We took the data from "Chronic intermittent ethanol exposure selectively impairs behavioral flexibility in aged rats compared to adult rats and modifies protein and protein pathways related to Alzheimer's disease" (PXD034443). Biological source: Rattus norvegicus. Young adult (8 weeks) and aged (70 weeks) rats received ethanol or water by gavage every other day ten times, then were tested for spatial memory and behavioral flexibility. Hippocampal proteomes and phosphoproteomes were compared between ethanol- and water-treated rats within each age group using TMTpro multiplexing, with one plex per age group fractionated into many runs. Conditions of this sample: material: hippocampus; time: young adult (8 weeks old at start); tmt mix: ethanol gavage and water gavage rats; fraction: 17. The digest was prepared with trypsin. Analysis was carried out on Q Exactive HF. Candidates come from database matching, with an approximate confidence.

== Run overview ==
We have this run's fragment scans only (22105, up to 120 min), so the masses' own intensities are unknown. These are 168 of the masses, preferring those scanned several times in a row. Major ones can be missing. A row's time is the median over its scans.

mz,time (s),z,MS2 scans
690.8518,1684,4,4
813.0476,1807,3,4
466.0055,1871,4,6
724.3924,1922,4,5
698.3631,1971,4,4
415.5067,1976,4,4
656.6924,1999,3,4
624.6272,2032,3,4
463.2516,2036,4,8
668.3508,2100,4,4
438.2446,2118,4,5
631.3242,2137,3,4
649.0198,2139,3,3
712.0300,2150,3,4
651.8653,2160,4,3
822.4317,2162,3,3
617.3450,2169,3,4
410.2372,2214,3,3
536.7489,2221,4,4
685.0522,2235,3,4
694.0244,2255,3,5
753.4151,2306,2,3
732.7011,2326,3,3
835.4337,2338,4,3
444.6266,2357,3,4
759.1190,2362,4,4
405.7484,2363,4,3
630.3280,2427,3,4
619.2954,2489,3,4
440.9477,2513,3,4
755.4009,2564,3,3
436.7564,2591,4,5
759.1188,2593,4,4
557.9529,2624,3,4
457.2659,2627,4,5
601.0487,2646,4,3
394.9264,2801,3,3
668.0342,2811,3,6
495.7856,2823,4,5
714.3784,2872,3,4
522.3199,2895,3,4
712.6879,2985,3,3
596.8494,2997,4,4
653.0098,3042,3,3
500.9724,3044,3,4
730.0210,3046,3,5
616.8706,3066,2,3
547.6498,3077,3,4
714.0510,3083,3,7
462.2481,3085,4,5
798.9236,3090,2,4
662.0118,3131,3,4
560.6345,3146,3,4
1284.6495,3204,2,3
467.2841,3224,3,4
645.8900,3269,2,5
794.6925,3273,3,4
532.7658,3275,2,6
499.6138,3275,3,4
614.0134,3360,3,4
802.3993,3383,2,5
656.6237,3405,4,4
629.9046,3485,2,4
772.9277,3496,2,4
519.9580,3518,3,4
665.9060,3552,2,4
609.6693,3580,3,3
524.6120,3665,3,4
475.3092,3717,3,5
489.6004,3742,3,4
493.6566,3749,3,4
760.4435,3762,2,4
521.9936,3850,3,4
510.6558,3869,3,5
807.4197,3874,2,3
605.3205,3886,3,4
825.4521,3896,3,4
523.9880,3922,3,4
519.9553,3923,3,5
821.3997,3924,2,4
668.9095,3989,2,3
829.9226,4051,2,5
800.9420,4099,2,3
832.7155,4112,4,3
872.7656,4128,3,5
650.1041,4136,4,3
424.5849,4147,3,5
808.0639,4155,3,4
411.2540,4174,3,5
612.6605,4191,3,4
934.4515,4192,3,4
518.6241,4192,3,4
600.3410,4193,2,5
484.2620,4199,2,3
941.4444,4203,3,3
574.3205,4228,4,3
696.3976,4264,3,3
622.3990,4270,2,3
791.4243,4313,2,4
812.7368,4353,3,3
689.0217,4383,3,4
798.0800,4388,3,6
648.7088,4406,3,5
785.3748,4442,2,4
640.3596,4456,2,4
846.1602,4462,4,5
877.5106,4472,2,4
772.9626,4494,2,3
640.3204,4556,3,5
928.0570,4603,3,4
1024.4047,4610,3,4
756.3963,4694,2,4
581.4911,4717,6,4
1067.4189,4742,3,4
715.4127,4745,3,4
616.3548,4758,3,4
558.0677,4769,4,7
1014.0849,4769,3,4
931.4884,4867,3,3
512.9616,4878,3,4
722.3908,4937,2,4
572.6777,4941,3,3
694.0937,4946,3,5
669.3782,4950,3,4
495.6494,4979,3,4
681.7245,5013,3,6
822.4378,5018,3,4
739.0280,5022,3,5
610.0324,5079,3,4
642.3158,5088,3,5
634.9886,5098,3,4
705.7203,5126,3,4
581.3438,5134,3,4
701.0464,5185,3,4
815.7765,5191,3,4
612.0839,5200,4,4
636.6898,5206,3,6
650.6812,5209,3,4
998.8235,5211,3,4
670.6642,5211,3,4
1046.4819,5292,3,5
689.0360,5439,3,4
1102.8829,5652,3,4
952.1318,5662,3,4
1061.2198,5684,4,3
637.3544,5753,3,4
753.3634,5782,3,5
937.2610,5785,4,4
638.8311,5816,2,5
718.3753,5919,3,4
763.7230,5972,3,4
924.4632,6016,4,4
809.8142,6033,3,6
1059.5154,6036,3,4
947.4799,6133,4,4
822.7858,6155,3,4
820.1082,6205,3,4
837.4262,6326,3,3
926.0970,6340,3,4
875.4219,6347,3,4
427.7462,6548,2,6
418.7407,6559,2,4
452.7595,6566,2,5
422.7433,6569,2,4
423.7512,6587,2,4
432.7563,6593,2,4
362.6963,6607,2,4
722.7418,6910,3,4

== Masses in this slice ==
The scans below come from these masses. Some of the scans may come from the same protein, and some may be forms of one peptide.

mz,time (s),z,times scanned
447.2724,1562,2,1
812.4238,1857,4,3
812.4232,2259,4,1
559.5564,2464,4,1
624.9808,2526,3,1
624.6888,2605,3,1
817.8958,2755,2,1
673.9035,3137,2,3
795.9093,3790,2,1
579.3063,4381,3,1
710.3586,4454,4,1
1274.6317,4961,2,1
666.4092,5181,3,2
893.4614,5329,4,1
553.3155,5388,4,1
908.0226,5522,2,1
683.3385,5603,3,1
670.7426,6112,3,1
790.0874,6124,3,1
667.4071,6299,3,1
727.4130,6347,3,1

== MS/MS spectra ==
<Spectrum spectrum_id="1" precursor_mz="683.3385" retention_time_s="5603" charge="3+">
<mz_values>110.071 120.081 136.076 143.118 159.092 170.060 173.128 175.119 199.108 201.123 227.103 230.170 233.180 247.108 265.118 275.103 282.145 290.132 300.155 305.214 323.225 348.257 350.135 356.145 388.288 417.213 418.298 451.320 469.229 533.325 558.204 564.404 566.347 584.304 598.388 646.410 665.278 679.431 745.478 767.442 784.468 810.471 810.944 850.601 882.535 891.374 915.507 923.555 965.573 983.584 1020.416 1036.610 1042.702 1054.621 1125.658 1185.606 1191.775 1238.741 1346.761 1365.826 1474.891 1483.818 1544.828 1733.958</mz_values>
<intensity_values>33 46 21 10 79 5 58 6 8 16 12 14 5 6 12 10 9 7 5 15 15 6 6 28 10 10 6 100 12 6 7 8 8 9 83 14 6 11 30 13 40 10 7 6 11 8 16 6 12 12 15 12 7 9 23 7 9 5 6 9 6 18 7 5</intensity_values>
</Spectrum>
Peptide call: EYGISDPEEIMWFK[TMTpro] (secure)
From: Peroxisomal acyl-coenzyme A oxidase 1 (Acox1, P07872)
Ion assignments: 451.32 [y1], 598.39 [y2], 784.47 [y3], 915.51 [y4], 350.14 [b3], 665.28 [b6], 891.37 [b8], 1020.42 [b9], 767.44 [y3-NH3], 275.10 [b2-H2O], 265.12 [a2], 173.13 [int IS-CO], 199.11 [int PE-CO], 201.12 [int IS], 227.10 [int PE], 356.15 [int PEE], 469.23 [int PEEI], 120.08 [imm F], 136.08 [imm Y], 159.09 [imm W], 305.21 [tag ion]

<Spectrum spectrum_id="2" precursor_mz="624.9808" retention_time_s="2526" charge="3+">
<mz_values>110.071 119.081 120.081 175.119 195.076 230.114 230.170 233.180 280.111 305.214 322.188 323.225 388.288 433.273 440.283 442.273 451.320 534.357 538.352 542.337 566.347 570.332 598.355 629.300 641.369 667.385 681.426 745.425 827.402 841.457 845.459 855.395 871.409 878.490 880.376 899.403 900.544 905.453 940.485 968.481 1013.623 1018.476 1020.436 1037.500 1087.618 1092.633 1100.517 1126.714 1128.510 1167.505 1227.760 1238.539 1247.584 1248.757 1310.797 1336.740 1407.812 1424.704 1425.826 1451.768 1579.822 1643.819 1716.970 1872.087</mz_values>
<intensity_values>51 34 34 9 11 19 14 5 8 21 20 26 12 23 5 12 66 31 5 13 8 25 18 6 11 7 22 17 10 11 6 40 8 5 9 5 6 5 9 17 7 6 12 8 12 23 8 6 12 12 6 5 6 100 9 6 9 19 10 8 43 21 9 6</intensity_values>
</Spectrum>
Peptide call: TQQDRPEIC[Carbamidomethyl]FM[Oxidation]K[TMTpro] (secure)
From: Calcium-transporting ATPase type 2C member 1 (Atp2c1, Q64566)
Ion assignments: 451.32 [y1], 598.36 [y2], 745.43 [y3], 905.45 [y4], 1643.82 [y10], 230.11 [b2], 629.30 [b5], 855.40 [b7], 968.48 [b8], 1128.51 [b9], 534.36 [y2-CH4SO], 681.43 [y3-CH4SO], 841.46 [y4-CH4SO], 1336.74 [y8-CH4SO], 1451.77 [y9-CH4SO], 1579.82 [y10-CH4SO], 827.40 [a7], 940.49 [a8], 1100.52 [a9], 120.08 [imm F], 305.21 [tag ion]

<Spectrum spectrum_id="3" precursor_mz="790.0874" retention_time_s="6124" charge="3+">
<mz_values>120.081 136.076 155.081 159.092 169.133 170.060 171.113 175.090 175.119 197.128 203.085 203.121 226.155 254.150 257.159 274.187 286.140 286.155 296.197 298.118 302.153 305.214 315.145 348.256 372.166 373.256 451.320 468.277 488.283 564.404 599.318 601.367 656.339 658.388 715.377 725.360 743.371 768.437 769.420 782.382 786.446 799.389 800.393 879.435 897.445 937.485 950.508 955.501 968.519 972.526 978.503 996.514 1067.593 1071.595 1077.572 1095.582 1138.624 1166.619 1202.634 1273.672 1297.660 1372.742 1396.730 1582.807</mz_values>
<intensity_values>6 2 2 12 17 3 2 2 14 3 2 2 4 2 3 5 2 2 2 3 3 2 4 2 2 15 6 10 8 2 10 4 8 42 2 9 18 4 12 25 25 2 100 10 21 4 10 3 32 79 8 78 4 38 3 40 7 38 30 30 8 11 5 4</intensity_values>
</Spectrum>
Peptide call: [TMTpro]-YMGSGPVVAMVWQGLDVVR (secure)
From: Nucleoside diphosphate kinase (Nme3, A6HCY6)
Ion assignments: 175.12 [y1], 274.19 [y2], 373.26 [y3], 488.28 [y4], 601.37 [y5], 658.39 [y6], 786.45 [y7], 972.53 [y8], 1071.60 [y9], 1202.63 [y10], 1273.67 [y11], 1372.74 [y12], 468.28 [b1], 599.32 [b2], 656.34 [b3], 743.37 [b4], 800.39 [b5], 897.45 [b6], 996.51 [b7], 1095.58 [b8], 1166.62 [b9], 1297.66 [b10], 1396.73 [b11], 1582.81 [b12], 257.16 [y2-NH3], 768.44 [y7-H2O], 769.42 [y7-NH3], 955.50 [y8-NH3], 725.36 [b4-H2O], 782.38 [b5-H2O], 879.44 [b6-H2O], 978.50 [b7-H2O], 1077.57 [b8-H2O], 715.38 [a4], 968.52 [a7], 1067.59 [a8], 1138.62 [a9], 155.08 [int GP], 169.13 [int PV-CO], 171.11 [int VA], 175.09 [int AM-CO], 197.13 [int PV], 203.09 [int AM], 254.15 [int GPV], 286.14 [int GLD], 286.16 [int VW], 296.20 [int PVV], 302.15 [int VAM], 315.15 [int WQ], 372.17 [int WQG], 136.08 [imm Y], 159.09 [imm W], 305.21 [tag ion]

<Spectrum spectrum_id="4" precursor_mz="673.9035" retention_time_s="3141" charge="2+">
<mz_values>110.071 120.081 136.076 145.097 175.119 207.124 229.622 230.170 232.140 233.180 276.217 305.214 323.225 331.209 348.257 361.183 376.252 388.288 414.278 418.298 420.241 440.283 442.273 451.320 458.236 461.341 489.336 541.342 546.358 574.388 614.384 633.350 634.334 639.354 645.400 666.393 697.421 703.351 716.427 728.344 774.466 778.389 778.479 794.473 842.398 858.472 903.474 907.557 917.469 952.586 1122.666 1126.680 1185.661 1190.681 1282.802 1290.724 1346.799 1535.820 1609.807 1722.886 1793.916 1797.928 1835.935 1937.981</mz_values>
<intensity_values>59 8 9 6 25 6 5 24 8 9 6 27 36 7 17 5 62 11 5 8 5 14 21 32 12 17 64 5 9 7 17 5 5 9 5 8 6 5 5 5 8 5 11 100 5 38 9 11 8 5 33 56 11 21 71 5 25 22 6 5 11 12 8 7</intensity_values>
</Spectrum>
Peptide call: no peptide assigned

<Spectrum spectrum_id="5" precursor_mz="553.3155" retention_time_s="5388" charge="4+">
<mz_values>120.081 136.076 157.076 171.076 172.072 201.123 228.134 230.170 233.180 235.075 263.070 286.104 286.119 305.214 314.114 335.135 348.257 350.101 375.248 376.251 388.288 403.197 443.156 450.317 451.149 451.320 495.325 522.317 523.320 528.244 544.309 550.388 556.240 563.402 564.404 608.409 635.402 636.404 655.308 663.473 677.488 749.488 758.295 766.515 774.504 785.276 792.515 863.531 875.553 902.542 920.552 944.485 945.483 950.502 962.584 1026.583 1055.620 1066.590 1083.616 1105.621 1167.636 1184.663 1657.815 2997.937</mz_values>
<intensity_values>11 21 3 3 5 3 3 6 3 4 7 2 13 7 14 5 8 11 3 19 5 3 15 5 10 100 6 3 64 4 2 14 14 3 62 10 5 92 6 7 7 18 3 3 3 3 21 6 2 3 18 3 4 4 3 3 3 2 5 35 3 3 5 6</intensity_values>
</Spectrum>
Peptide call: [TMTpro]-AFLINGYTSM[Oxidation]DLLK[TMTpro] (secure)
From: Ankyrin repeat and sterile alpha motif domain-containing protein 1B (Anks1b, P0C6S7)
Ion assignments: 451.32 [y1], 564.40 [y2], 677.49 [y3], 792.52 [y4], 1026.58 [y6], 376.25 [b1], 523.32 [b2], 636.40 [b3], 749.49 [b4], 863.53 [b5], 920.55 [b6], 1083.62 [b7], 1184.66 [b8], 774.50 [y4-H2O], 875.55 [y5-CH4SO], 962.58 [y6-CH4SO], 902.54 [b6-H2O], 1066.59 [b7-NH3], 1167.64 [b8-NH3], 348.26 [a1], 495.33 [a2], 608.41 [a3], 1055.62 [a7], 1105.62 [prec++], 172.07 [int NG], 228.13 [int IN], 235.08 [int SM[Oxidation]], 263.07 [int M[Oxidation]D], 335.14 [int NGY], 350.10 [int SM[Oxidation]D], 451.15 [int TSM[Oxidation]D], 120.08 [imm F], 136.08 [imm Y], 305.21 [tag ion]

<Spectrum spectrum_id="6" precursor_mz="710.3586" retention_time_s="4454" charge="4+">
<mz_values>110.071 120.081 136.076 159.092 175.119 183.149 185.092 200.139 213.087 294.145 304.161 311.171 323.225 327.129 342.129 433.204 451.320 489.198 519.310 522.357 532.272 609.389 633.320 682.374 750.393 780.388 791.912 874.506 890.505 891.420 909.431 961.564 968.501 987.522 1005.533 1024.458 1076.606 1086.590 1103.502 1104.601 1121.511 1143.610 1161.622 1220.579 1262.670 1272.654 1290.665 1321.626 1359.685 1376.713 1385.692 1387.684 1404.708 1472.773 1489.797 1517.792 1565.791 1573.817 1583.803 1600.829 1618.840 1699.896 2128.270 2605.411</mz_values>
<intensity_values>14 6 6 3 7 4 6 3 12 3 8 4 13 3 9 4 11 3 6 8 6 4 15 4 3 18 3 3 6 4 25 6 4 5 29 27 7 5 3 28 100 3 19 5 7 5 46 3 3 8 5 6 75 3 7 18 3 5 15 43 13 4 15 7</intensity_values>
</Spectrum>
Peptide call: [TMTpro]-HSTIFDVGENLTVPDEFTVEER (secure)
From: Mitochondrial adenyl nucleotide antiporter SLC25A25 (Slc25a25, Q8K3P6)
Ion assignments: 175.12 [y1], 304.16 [y2], 433.20 [y3], 532.27 [y4], 633.32 [y5], 780.39 [y6], 909.43 [y7], 1024.46 [y8], 1121.51 [y9], 1220.58 [y10], 1321.63 [y11], 890.51 [b5], 1005.53 [b6], 1104.60 [b7], 1161.62 [b8], 1290.67 [b9], 1404.71 [b10], 1517.79 [b11], 1618.84 [b12], 891.42 [y7-H2O], 1103.50 [y9-H2O], 987.52 [b6-H2O], 1086.59 [b7-H2O], 1143.61 [b8-H2O], 1272.65 [b9-H2O], 1387.68 [b10-NH3], 750.39 [b11-H2O++], 1600.83 [b12-H2O], 1699.90 [b13-H2O], 1076.61 [a7], 1262.67 [a9], 1376.71 [a10], 1489.80 [a11], 185.09 [int PD-CO], 213.09 [int PD], 342.13 [int PDE], 489.20 [int PDEF], 110.07 [imm H], 120.08 [imm F]

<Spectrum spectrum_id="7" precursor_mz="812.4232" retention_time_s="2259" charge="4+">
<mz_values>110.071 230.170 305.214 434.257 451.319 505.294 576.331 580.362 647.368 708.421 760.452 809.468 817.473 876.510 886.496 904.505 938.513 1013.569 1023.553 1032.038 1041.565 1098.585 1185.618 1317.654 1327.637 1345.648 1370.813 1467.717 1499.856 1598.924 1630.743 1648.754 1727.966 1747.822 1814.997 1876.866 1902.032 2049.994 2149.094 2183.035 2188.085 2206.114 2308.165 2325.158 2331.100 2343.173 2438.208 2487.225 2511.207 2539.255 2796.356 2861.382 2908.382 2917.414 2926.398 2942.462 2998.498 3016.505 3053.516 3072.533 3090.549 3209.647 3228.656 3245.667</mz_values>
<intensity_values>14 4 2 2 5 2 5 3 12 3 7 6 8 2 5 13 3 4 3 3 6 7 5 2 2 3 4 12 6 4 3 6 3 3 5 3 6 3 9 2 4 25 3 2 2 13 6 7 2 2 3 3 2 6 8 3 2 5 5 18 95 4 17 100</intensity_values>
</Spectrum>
Peptide call: [TMTpro]-EAAALGSHGSC[Carbamidomethyl]SSEVEK[TMTpro]ETQEK[TMTpro] (secure)
From: V-type proton ATPase subunit G (Atp6v1g1, B2GUV5)
Ion assignments: 451.32 [y1], 580.36 [y2], 708.42 [y3], 809.47 [y4], 938.51 [y5], 1370.81 [y6], 1499.86 [y7], 1598.92 [y8], 1727.97 [y9], 1815.00 [y10], 1902.03 [y11], 2149.09 [y13], 2206.11 [y14], 2343.17 [y15], 2487.23 [y17], 434.26 [b1], 505.29 [b2], 576.33 [b3], 647.37 [b4], 760.45 [b5], 817.47 [b6], 904.51 [b7], 1041.57 [b8], 1098.59 [b9], 1185.62 [b10], 1345.65 [b11], 1648.75 [b14], 1747.82 [b15], 1876.87 [b16], 2438.21 [b18], 2539.26 [b19], 2796.36 [b21], 2188.09 [y14-H2O], 2325.16 [y15-H2O], 886.50 [b7-H2O], 1023.55 [b8-H2O], 1327.64 [b11-H2O], 1630.74 [b14-H2O], 876.51 [a7], 1013.57 [a8], 1317.65 [a11], 110.07 [imm H], 305.21 [tag ion]

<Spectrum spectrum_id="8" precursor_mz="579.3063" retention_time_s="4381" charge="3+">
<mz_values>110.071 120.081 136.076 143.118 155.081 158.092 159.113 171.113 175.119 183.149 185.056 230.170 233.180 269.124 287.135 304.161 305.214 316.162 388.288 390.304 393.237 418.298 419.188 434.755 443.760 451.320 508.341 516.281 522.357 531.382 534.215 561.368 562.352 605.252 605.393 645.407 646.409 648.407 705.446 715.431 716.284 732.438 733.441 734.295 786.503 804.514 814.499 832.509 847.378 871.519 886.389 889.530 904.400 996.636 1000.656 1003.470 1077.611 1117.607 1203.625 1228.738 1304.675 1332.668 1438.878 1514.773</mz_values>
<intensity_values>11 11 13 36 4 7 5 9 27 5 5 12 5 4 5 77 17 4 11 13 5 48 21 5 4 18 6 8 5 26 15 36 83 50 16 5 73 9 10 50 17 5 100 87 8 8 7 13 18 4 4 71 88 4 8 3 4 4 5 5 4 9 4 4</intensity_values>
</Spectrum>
Peptide call: [TMTpro]-ILDSVGIEADDER (secure)
From: Large ribosomal subunit protein P2 (Rplp2, P02401)
Ion assignments: 175.12 [y1], 304.16 [y2], 419.19 [y3], 534.22 [y4], 605.25 [y5], 734.30 [y6], 847.38 [y7], 904.40 [y8], 1003.47 [y9], 418.30 [b1], 531.38 [b2], 646.41 [b3], 733.44 [b4], 832.51 [b5], 889.53 [b6], 158.09 [y1-NH3], 287.14 [y2-NH3], 716.28 [y6-H2O], 886.39 [y8-H2O], 715.43 [b4-H2O], 814.50 [b5-H2O], 871.52 [b6-H2O], 390.30 [a1], 705.45 [a4], 804.51 [a5], 143.12 [int GI-CO], 171.11 [int GI], 305.21 [tag ion]

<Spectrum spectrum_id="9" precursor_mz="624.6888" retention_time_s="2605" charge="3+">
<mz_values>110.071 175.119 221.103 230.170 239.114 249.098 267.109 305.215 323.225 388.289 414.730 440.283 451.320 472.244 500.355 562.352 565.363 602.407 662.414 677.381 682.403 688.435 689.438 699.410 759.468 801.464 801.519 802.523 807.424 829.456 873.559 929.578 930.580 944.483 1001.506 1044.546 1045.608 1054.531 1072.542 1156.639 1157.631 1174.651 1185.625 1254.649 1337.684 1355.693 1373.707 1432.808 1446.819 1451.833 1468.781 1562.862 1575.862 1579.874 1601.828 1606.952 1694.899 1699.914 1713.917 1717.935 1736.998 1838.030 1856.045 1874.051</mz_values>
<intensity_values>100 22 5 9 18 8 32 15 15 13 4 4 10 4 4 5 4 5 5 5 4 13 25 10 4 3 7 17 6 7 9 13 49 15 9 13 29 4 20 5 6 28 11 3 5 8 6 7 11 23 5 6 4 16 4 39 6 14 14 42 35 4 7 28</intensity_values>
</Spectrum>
Peptide call: HEK[TMTpro]EDGAISTIVLR (secure)
From: T-complex protein 1 subunit theta (Cct8, D4ACB8)
Ion assignments: 175.12 [y1], 500.36 [y4], 688.44 [y6], 801.52 [y7], 929.58 [y9], 267.11 [b2], 699.41 [b3], 414.73 [b4++], 472.24 [b5++], 249.10 [b2-H2O], 239.11 [a2], 677.38 [int K[TMTpro]ED], 110.07 [imm H], 305.22 [tag ion]

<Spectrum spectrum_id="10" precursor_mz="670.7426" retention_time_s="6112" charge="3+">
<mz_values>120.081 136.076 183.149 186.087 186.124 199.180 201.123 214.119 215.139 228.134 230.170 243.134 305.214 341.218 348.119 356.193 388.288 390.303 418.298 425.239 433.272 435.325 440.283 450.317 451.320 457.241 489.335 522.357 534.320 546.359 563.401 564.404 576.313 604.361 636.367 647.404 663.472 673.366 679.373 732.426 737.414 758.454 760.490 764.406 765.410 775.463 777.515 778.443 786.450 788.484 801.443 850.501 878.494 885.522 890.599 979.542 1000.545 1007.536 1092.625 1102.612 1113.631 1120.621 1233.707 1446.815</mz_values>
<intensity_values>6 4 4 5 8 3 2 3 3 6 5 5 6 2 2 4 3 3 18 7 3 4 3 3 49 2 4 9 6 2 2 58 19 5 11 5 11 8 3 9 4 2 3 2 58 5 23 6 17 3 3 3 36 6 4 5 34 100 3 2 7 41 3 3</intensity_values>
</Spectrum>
Peptide call: [TMTpro]-IW[Dioxidation]ELELINVLK[TMTpro] (probable)
From: Ankyrin repeat and sterile alpha motif domain-containing protein 1B (Anks1b, P0C6S7)
Ion assignments: 451.32 [y1], 564.40 [y2], 663.47 [y3], 777.52 [y4], 890.60 [y5], 418.30 [b1], 636.37 [b2], 765.41 [b3], 878.49 [b4], 1007.54 [b5], 1120.62 [b6], 1233.71 [b7], 1446.82 [b9], 760.49 [y4-NH3], 1102.61 [b6-H2O], 390.30 [a1], 737.41 [a3], 850.50 [a4], 979.54 [a5], 1092.63 [a6], 186.12 [int NV-CO], 214.12 [int NV], 215.14 [int EL-CO], 228.13 [int IN], 243.13 [int EL], 341.22 [int LIN], 348.12 [int W[Dioxidation]E], 440.28 [int LINV], 305.21 [tag ion]

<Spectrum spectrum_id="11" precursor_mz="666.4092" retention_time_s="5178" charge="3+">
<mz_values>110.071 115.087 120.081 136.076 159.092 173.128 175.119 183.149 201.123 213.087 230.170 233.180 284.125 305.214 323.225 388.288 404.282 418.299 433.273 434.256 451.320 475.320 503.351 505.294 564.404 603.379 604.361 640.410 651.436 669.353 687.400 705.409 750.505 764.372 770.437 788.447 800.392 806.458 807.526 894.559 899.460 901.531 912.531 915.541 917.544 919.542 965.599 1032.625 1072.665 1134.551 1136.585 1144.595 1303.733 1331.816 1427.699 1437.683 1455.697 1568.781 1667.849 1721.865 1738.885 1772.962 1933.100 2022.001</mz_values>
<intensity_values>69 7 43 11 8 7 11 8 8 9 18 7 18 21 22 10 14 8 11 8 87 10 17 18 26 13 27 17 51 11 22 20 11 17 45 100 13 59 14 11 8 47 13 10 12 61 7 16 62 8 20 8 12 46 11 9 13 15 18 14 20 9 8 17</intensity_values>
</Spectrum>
Peptide call: [TMTpro]-EAVTTLIASGVSIK[TMTpro] (secure)
From: Calcium-transporting ATPase type 2C member 1 (Atp2c1, Q64566)
Ion assignments: 451.32 [y1], 564.40 [y2], 651.44 [y3], 750.51 [y4], 807.53 [y5], 894.56 [y6], 965.60 [y7], 434.26 [b1], 505.29 [b2], 604.36 [b3], 705.41 [b4], 806.46 [b5], 919.54 [b6], 1032.63 [b7], 687.40 [b4-H2O], 788.45 [b5-H2O], 901.53 [b6-H2O], 173.13 [int VT-CO], 201.12 [int VT], 305.21 [tag ion]

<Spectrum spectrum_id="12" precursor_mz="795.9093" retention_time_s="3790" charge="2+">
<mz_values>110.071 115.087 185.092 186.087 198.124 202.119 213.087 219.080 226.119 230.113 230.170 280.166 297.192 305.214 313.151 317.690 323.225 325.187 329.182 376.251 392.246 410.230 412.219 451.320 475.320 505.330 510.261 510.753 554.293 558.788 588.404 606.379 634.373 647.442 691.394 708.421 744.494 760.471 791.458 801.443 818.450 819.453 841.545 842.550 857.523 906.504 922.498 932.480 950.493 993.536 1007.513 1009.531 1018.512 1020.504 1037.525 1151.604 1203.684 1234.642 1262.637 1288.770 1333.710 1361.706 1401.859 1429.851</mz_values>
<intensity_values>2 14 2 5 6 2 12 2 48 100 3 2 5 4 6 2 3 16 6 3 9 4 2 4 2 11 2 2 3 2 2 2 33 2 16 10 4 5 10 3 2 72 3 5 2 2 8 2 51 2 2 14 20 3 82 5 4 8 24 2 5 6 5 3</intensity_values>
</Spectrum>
Peptide call: [TMTpro]-SLEGQMSPQVPN (secure)
From: Reticulon-3 (Rtn3, Q6RJR6)
Ion assignments: 230.11 [y2], 329.18 [y3], 554.29 [y5], 392.25 [b1], 505.33 [b2], 634.37 [b3], 691.39 [b4], 819.45 [b5], 950.49 [b6], 1037.53 [b7], 1262.64 [b9], 1361.71 [b10], 213.09 [y2-NH3], 801.44 [b5-H2O], 932.48 [b6-H2O], 1020.50 [b7-NH3], 606.38 [a3], 791.46 [a5], 922.50 [a6], 1009.53 [a7], 1234.64 [a9], 1333.71 [a10], 185.09 [int SP], 186.09 [int GQ], 198.12 [int PQ-CO], 219.08 [int MS], 226.12 [int PQ], 313.15 [int SPQ], 325.19 [int PQV], 412.22 [int SPQV], 305.21 [tag ion]

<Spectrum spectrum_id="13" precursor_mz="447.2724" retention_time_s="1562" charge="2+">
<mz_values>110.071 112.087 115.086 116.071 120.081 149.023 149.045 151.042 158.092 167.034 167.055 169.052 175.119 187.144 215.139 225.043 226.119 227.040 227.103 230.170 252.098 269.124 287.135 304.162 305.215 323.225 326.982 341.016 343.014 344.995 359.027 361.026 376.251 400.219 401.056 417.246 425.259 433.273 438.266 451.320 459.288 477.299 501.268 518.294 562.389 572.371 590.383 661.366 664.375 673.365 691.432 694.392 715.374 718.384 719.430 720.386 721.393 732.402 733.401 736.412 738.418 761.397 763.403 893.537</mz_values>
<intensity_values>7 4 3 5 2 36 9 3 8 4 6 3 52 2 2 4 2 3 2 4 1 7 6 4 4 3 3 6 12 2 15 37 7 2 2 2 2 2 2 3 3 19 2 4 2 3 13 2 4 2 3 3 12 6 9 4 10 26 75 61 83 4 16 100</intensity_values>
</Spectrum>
Peptide call: no reliable match

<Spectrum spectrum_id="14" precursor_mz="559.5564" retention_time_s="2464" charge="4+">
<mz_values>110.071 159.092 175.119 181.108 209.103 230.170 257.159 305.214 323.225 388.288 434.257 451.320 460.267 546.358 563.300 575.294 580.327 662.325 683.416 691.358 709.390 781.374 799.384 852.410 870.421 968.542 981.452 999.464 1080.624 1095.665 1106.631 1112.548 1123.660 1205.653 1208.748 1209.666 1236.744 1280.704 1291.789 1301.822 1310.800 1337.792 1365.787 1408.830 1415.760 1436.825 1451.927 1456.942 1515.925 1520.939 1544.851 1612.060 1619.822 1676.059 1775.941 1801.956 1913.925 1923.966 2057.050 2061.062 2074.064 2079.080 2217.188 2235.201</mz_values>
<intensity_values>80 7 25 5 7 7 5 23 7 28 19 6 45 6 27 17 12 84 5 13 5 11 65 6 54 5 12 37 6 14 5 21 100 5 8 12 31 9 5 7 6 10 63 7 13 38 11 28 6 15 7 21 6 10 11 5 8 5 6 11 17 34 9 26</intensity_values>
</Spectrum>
Peptide call: [TMTpro]-EEQK[TMTpro]LEAHSDWVR (secure)
From: Protein SEC13 homolog (Sec13, Q5XFW8)
Ion assignments: 175.12 [y1], 460.27 [y3], 575.29 [y4], 662.33 [y5], 799.38 [y6], 870.42 [y7], 999.46 [y8], 1112.55 [y9], 1544.85 [y10], 1801.96 [y12], 434.26 [b1], 563.30 [b2], 691.36 [b3], 1123.66 [b4], 1236.74 [b5], 1365.79 [b6], 1436.83 [b7], 1775.94 [b10], 257.16 [y2-NH3], 781.37 [y6-H2O], 852.41 [y7-H2O], 981.45 [y8-H2O], 1106.63 [b4-NH3], 1095.67 [a4], 1208.75 [a5], 1337.79 [a6], 1408.83 [a7], 2235.20 [prec], 181.11 [int AH-CO], 209.10 [int AH], 110.07 [imm H], 159.09 [imm W], 305.21 [tag ion]

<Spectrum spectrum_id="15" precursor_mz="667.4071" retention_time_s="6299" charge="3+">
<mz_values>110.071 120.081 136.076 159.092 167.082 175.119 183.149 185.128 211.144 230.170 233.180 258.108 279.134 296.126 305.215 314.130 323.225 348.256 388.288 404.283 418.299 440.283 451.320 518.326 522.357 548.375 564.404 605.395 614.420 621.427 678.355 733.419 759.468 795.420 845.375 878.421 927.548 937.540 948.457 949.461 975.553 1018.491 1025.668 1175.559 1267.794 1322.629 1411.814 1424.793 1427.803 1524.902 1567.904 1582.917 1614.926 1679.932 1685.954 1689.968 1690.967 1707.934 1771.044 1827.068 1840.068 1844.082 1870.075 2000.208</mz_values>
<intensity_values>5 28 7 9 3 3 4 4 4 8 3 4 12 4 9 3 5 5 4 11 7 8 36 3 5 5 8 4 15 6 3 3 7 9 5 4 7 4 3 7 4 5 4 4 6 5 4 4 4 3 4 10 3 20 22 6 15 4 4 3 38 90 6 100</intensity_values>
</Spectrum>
Peptide call: unidentified

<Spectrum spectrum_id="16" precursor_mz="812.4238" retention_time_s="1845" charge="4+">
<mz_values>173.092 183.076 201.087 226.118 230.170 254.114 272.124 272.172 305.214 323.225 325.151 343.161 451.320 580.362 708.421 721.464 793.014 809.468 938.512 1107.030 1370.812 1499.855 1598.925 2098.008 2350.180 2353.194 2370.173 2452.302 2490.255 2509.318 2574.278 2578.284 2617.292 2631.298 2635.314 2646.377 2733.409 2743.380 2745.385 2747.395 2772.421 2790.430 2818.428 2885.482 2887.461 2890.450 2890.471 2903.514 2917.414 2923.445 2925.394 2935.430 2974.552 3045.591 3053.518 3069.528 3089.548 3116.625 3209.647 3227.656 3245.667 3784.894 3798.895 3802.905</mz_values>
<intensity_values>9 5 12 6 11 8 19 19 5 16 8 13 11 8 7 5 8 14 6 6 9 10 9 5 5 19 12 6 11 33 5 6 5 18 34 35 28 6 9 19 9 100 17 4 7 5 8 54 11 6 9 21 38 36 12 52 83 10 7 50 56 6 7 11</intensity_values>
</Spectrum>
The same precursor as scan 7, but 7 min earlier. Shared peaks include scan 7's y1, y2, y3, y4, y5, y6, y7 and y8.
Peptide call: [TMTpro]-EAAALGSHGSC[Carbamidomethyl]SSEVEK[TMTpro]ETQEK[TMTpro] (probable)
From: V-type proton ATPase subunit G (Atp6v1g1, B2GUV5)
Ion assignments: 451.32 [y1], 580.36 [y2], 708.42 [y3], 809.47 [y4], 938.51 [y5], 1370.81 [y6], 1499.86 [y7], 1598.93 [y8], 305.21 [tag ion]

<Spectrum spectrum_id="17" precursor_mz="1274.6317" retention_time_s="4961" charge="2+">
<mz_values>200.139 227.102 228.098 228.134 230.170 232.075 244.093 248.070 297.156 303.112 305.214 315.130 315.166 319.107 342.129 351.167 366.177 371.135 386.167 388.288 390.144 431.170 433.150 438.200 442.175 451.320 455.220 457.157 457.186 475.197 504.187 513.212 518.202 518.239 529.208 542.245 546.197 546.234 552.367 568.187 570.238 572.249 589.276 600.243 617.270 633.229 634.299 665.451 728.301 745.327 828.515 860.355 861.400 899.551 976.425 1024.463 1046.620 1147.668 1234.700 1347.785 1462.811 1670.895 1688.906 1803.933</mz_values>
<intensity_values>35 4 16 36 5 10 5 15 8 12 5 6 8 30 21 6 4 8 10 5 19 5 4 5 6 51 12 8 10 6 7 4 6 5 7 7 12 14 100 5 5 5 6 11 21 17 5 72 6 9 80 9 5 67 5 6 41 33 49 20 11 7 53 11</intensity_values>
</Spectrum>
Peptide call: NISC[Carbamidomethyl]AAQDPEDLSTFAYITK[TMTpro] (secure)
From: Ankyrin repeat and sterile alpha motif domain-containing protein 1B (Anks1b, P0C6S7)
Ion assignments: 451.32 [y1], 552.37 [y2], 665.45 [y3], 828.52 [y4], 899.55 [y5], 1046.62 [y6], 1147.67 [y7], 1234.70 [y8], 1347.79 [y9], 1462.81 [y10], 1688.91 [y12], 1803.93 [y13], 228.13 [b2], 315.17 [b3], 475.20 [b4], 546.23 [b5], 617.27 [b6], 745.33 [b7], 860.36 [b8], 1670.90 [y12-H2O], 297.16 [b3-H2O], 457.19 [b4-H2O], 529.21 [b5-NH3], 600.24 [b6-NH3], 728.30 [b7-NH3], 200.14 [a2], 518.24 [a5], 589.28 [a6], 227.10 [int PE], 232.08 [int C[Carbamidomethyl]A], 244.09 [int QD], 248.07 [int SC[Carbamidomethyl]], 303.11 [int C[Carbamidomethyl]AA], 315.13 [int AQD], 319.11 [int SC[Carbamidomethyl]A], 342.13 [int DPE], 386.17 [int AAQD], 390.14 [int SC[Carbamidomethyl]AA], 431.17 [int C[Carbamidomethyl]AAQ], 457.16 [int DPED], 542.25 [int PEDLS], 305.21 [tag ion]

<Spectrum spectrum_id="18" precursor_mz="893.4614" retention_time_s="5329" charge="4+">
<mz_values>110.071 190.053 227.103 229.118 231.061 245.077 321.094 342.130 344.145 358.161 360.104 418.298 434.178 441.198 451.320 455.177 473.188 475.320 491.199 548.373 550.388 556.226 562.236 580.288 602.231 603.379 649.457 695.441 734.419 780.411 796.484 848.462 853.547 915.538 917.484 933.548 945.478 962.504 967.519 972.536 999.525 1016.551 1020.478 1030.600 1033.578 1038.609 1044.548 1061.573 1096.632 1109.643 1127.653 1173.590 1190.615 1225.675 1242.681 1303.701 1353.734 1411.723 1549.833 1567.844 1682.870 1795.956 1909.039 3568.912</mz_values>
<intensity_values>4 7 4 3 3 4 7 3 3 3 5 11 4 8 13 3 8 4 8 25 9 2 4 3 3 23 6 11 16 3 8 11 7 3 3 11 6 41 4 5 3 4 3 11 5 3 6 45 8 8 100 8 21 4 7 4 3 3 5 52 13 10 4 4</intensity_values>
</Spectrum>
Peptide call: [TMTpro]-IGQMNNVELDDELLDPEVDPPHTFPK[TMTpro] (secure)
From: H(+)/Cl(-) exchange transporter 7 (Clcn7, P51799)
Ion assignments: 451.32 [y1], 548.37 [y2], 695.44 [y3], 796.48 [y4], 933.55 [y5], 1030.60 [y6], 1127.65 [y7], 1242.68 [y8], 1567.84 [y11], 1682.87 [y12], 1795.96 [y13], 1909.04 [y14], 418.30 [b1], 475.32 [b2], 603.38 [b3], 734.42 [b4], 848.46 [b5], 962.50 [b6], 1061.57 [b7], 1190.62 [b8], 1303.70 [b9], 915.54 [y5-H2O], 1109.64 [y7-H2O], 1549.83 [y11-H2O], 945.48 [b6-NH3], 1044.55 [b7-NH3], 1173.59 [b8-NH3], 1033.58 [a7], 227.10 [int PE], 229.12 [int VE], 231.06 [int DD], 245.08 [int DE], 342.13 [int DPE], 344.15 [int LDD], 358.16 [int ELD], 360.10 [int DDE], 441.20 [int DPEV], 473.19 [int ELDD], 580.29 [int PPHTF], 110.07 [imm H]

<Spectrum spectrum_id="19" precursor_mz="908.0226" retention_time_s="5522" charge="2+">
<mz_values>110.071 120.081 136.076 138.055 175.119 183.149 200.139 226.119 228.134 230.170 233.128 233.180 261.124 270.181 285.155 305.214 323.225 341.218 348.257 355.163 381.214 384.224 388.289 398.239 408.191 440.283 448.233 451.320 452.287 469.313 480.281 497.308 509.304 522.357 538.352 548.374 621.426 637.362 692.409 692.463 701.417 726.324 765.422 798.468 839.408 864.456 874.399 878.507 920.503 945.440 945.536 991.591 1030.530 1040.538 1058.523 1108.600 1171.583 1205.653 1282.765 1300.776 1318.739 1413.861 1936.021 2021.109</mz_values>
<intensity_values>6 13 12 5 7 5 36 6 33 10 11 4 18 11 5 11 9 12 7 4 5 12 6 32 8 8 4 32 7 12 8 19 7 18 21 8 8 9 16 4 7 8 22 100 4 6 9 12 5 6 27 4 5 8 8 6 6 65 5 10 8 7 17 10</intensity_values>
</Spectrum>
Peptide call: NIIGVIPYFPYSK[TMTpro] (secure)
From: Phosphoribosyl pyrophosphate synthase-associated protein 1 (Prpsap1, Q63468)
Ion assignments: 451.32 [y1], 538.35 [y2], 701.42 [y3], 798.47 [y4], 945.54 [y5], 1108.60 [y6], 1205.65 [y7], 1318.74 [y8], 228.13 [b2], 341.22 [b3], 398.24 [b4], 497.31 [b5], 381.21 [b4-NH3], 480.28 [b5-NH3], 200.14 [a2], 469.31 [a5], 233.13 [int PY-CO], 261.12 [int PY], 270.18 [int IGV], 408.19 [int PYF], 120.08 [imm F], 136.08 [imm Y], 305.21 [tag ion]

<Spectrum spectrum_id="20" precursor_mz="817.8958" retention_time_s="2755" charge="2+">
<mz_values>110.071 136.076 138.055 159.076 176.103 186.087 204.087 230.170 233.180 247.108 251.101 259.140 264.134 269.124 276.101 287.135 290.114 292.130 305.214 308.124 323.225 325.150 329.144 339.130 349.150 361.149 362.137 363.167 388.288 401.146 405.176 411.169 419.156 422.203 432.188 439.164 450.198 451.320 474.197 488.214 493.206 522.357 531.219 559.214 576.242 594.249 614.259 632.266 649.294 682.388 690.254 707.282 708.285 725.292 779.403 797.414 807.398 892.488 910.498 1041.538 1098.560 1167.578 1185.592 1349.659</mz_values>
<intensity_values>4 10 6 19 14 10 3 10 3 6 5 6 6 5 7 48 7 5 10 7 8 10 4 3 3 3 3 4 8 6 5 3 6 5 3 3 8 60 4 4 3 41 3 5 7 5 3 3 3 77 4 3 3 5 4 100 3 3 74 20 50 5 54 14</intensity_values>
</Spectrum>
Peptide call: TGQYSGMLDC[Carbamidomethyl]AK[TMTpro] (secure)
From: Mitochondrial adenyl nucleotide antiporter SLC25A25 (Slc25a25, Q8K3P6)
Ion assignments: 451.32 [y1], 522.36 [y2], 682.39 [y3], 797.41 [y4], 910.50 [y5], 1041.54 [y6], 1098.56 [y7], 1185.59 [y8], 159.08 [b2], 287.14 [b3], 450.20 [b4], 594.25 [b6], 725.29 [b7], 779.40 [y4-H2O], 892.49 [y5-H2O], 1167.58 [y8-H2O], 269.12 [b3-H2O], 432.19 [b4-H2O], 576.24 [b6-H2O], 707.28 [b7-H2O], 259.14 [a3], 422.20 [a4], 186.09 [int GQ], 251.10 [int YS], 264.13 [int QY-CO], 276.10 [int SGM], 290.11 [int YSG-H2O], 292.13 [int QY], 308.12 [int YSG], 349.15 [int GQY], 439.16 [int YSGM], 136.08 [imm Y], 305.21 [tag ion]

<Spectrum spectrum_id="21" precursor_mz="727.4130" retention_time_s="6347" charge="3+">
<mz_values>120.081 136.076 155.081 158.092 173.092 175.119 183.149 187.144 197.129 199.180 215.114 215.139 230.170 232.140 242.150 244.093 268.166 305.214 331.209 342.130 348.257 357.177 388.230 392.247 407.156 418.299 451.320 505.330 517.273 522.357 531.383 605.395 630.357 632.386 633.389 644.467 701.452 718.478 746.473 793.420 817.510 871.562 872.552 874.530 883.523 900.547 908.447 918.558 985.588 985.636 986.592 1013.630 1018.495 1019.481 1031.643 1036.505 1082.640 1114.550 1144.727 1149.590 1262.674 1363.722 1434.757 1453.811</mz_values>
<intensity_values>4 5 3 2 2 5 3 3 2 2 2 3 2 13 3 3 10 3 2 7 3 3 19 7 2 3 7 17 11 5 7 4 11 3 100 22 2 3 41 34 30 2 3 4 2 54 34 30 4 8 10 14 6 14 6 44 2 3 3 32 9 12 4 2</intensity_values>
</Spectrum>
Peptide call: [TMTpro]-SLQIATLLQDYLEGVGR (secure)
From: Ankyrin repeat and sterile alpha motif domain-containing protein 1B (Anks1b, P0C6S7)
Ion assignments: 175.12 [y1], 232.14 [y2], 331.21 [y3], 388.23 [y4], 517.27 [y5], 630.36 [y6], 793.42 [y7], 908.45 [y8], 1036.51 [y9], 1149.59 [y10], 1262.67 [y11], 1363.72 [y12], 1434.76 [y13], 392.25 [b1], 505.33 [b2], 633.39 [b3], 746.47 [b4], 817.51 [b5], 918.56 [b6], 1031.64 [b7], 1144.73 [b8], 158.09 [y1-NH3], 215.11 [y2-NH3], 1018.50 [y9-H2O], 1019.48 [y9-NH3], 900.55 [b6-H2O], 1013.63 [b7-H2O], 605.40 [a3], 718.48 [a4], 155.08 [int AT-H2O], 173.09 [int AT], 187.14 [int TL-CO], 197.13 [int TL-H2O], 215.14 [int TL], 242.15 [int LQ], 244.09 [int QD], 357.18 [int LQD], 407.16 [int QDY], 136.08 [imm Y], 305.21 [tag ion]

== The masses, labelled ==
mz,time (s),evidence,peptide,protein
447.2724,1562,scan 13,not assigned,-
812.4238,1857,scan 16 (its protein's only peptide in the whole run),[TMTpro]-EAAALGSHGSC[Carbamidomethyl]SSEVEK[TMTpro]ETQEK[TMTpro],Atp6v1g1 (rests on one peptide)
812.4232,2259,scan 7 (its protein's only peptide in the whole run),[TMTpro]-EAAALGSHGSC[Carbamidomethyl]SSEVEK[TMTpro]ETQEK[TMTpro],Atp6v1g1 (rests on one peptide)
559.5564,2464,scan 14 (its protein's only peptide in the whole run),[TMTpro]-EEQK[TMTpro]LEAHSDWVR,Sec13 (rests on one peptide)
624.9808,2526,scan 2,TQQDRPEIC[Carbamidomethyl]FM[Oxidation]K[TMTpro],Atp2c1
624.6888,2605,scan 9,HEK[TMTpro]EDGAISTIVLR,Cct8
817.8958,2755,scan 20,TGQYSGMLDC[Carbamidomethyl]AK[TMTpro],Slc25a25
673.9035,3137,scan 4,not assigned,-
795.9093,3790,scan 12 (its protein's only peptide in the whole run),[TMTpro]-SLEGQMSPQVPN,Rtn3 (rests on one peptide)
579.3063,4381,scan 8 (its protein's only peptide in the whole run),[TMTpro]-ILDSVGIEADDER,Rplp2 (rests on one peptide)
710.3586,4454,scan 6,[TMTpro]-HSTIFDVGENLTVPDEFTVEER,Slc25a25
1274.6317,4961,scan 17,NISC[Carbamidomethyl]AAQDPEDLSTFAYITK[TMTpro],Anks1b
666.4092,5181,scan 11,[TMTpro]-EAVTTLIASGVSIK[TMTpro],Atp2c1
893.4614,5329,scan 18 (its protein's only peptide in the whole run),[TMTpro]-IGQMNNVELDDELLDPEVDPPHTFPK[TMTpro],Clcn7 (rests on one peptide)
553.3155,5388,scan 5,[TMTpro]-AFLINGYTSM[Oxidation]DLLK[TMTpro],Anks1b
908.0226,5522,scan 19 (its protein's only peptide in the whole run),NIIGVIPYFPYSK[TMTpro],Prpsap1 (rests on one peptide)
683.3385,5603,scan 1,EYGISDPEEIMWFK[TMTpro],Acox1
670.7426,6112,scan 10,[TMTpro]-IW[Dioxidation]ELELINVLK[TMTpro],Anks1b
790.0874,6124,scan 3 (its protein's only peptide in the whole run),[TMTpro]-YMGSGPVVAMVWQGLDVVR,Nme3 (rests on one peptide)
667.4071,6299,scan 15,not assigned,-
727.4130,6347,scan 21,[TMTpro]-SLQIATLLQDYLEGVGR,Anks1b

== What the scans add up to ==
- Scans 2 and 11: 2 peptides of Calcium-transporting ATPase type 2C member 1 (Atp2c1, Q64566). These scans cover residues 469-480 and 554-567 of its 919 residues.
- Scans 5, 10, 17 and 21: 4 peptides of Ankyrin repeat and sterile alpha motif domain-containing protein 1B (Anks1b, P0C6S7). These scans cover residues 274-290, 904-917, 919-929 and 1132-1151 of its 1260 residues.
- Scans 6 and 20: 2 peptides of Mitochondrial adenyl nucleotide antiporter SLC25A25 (Slc25a25, Q8K3P6). These scans cover residues 160-181 and 313-324 of its 469 residues.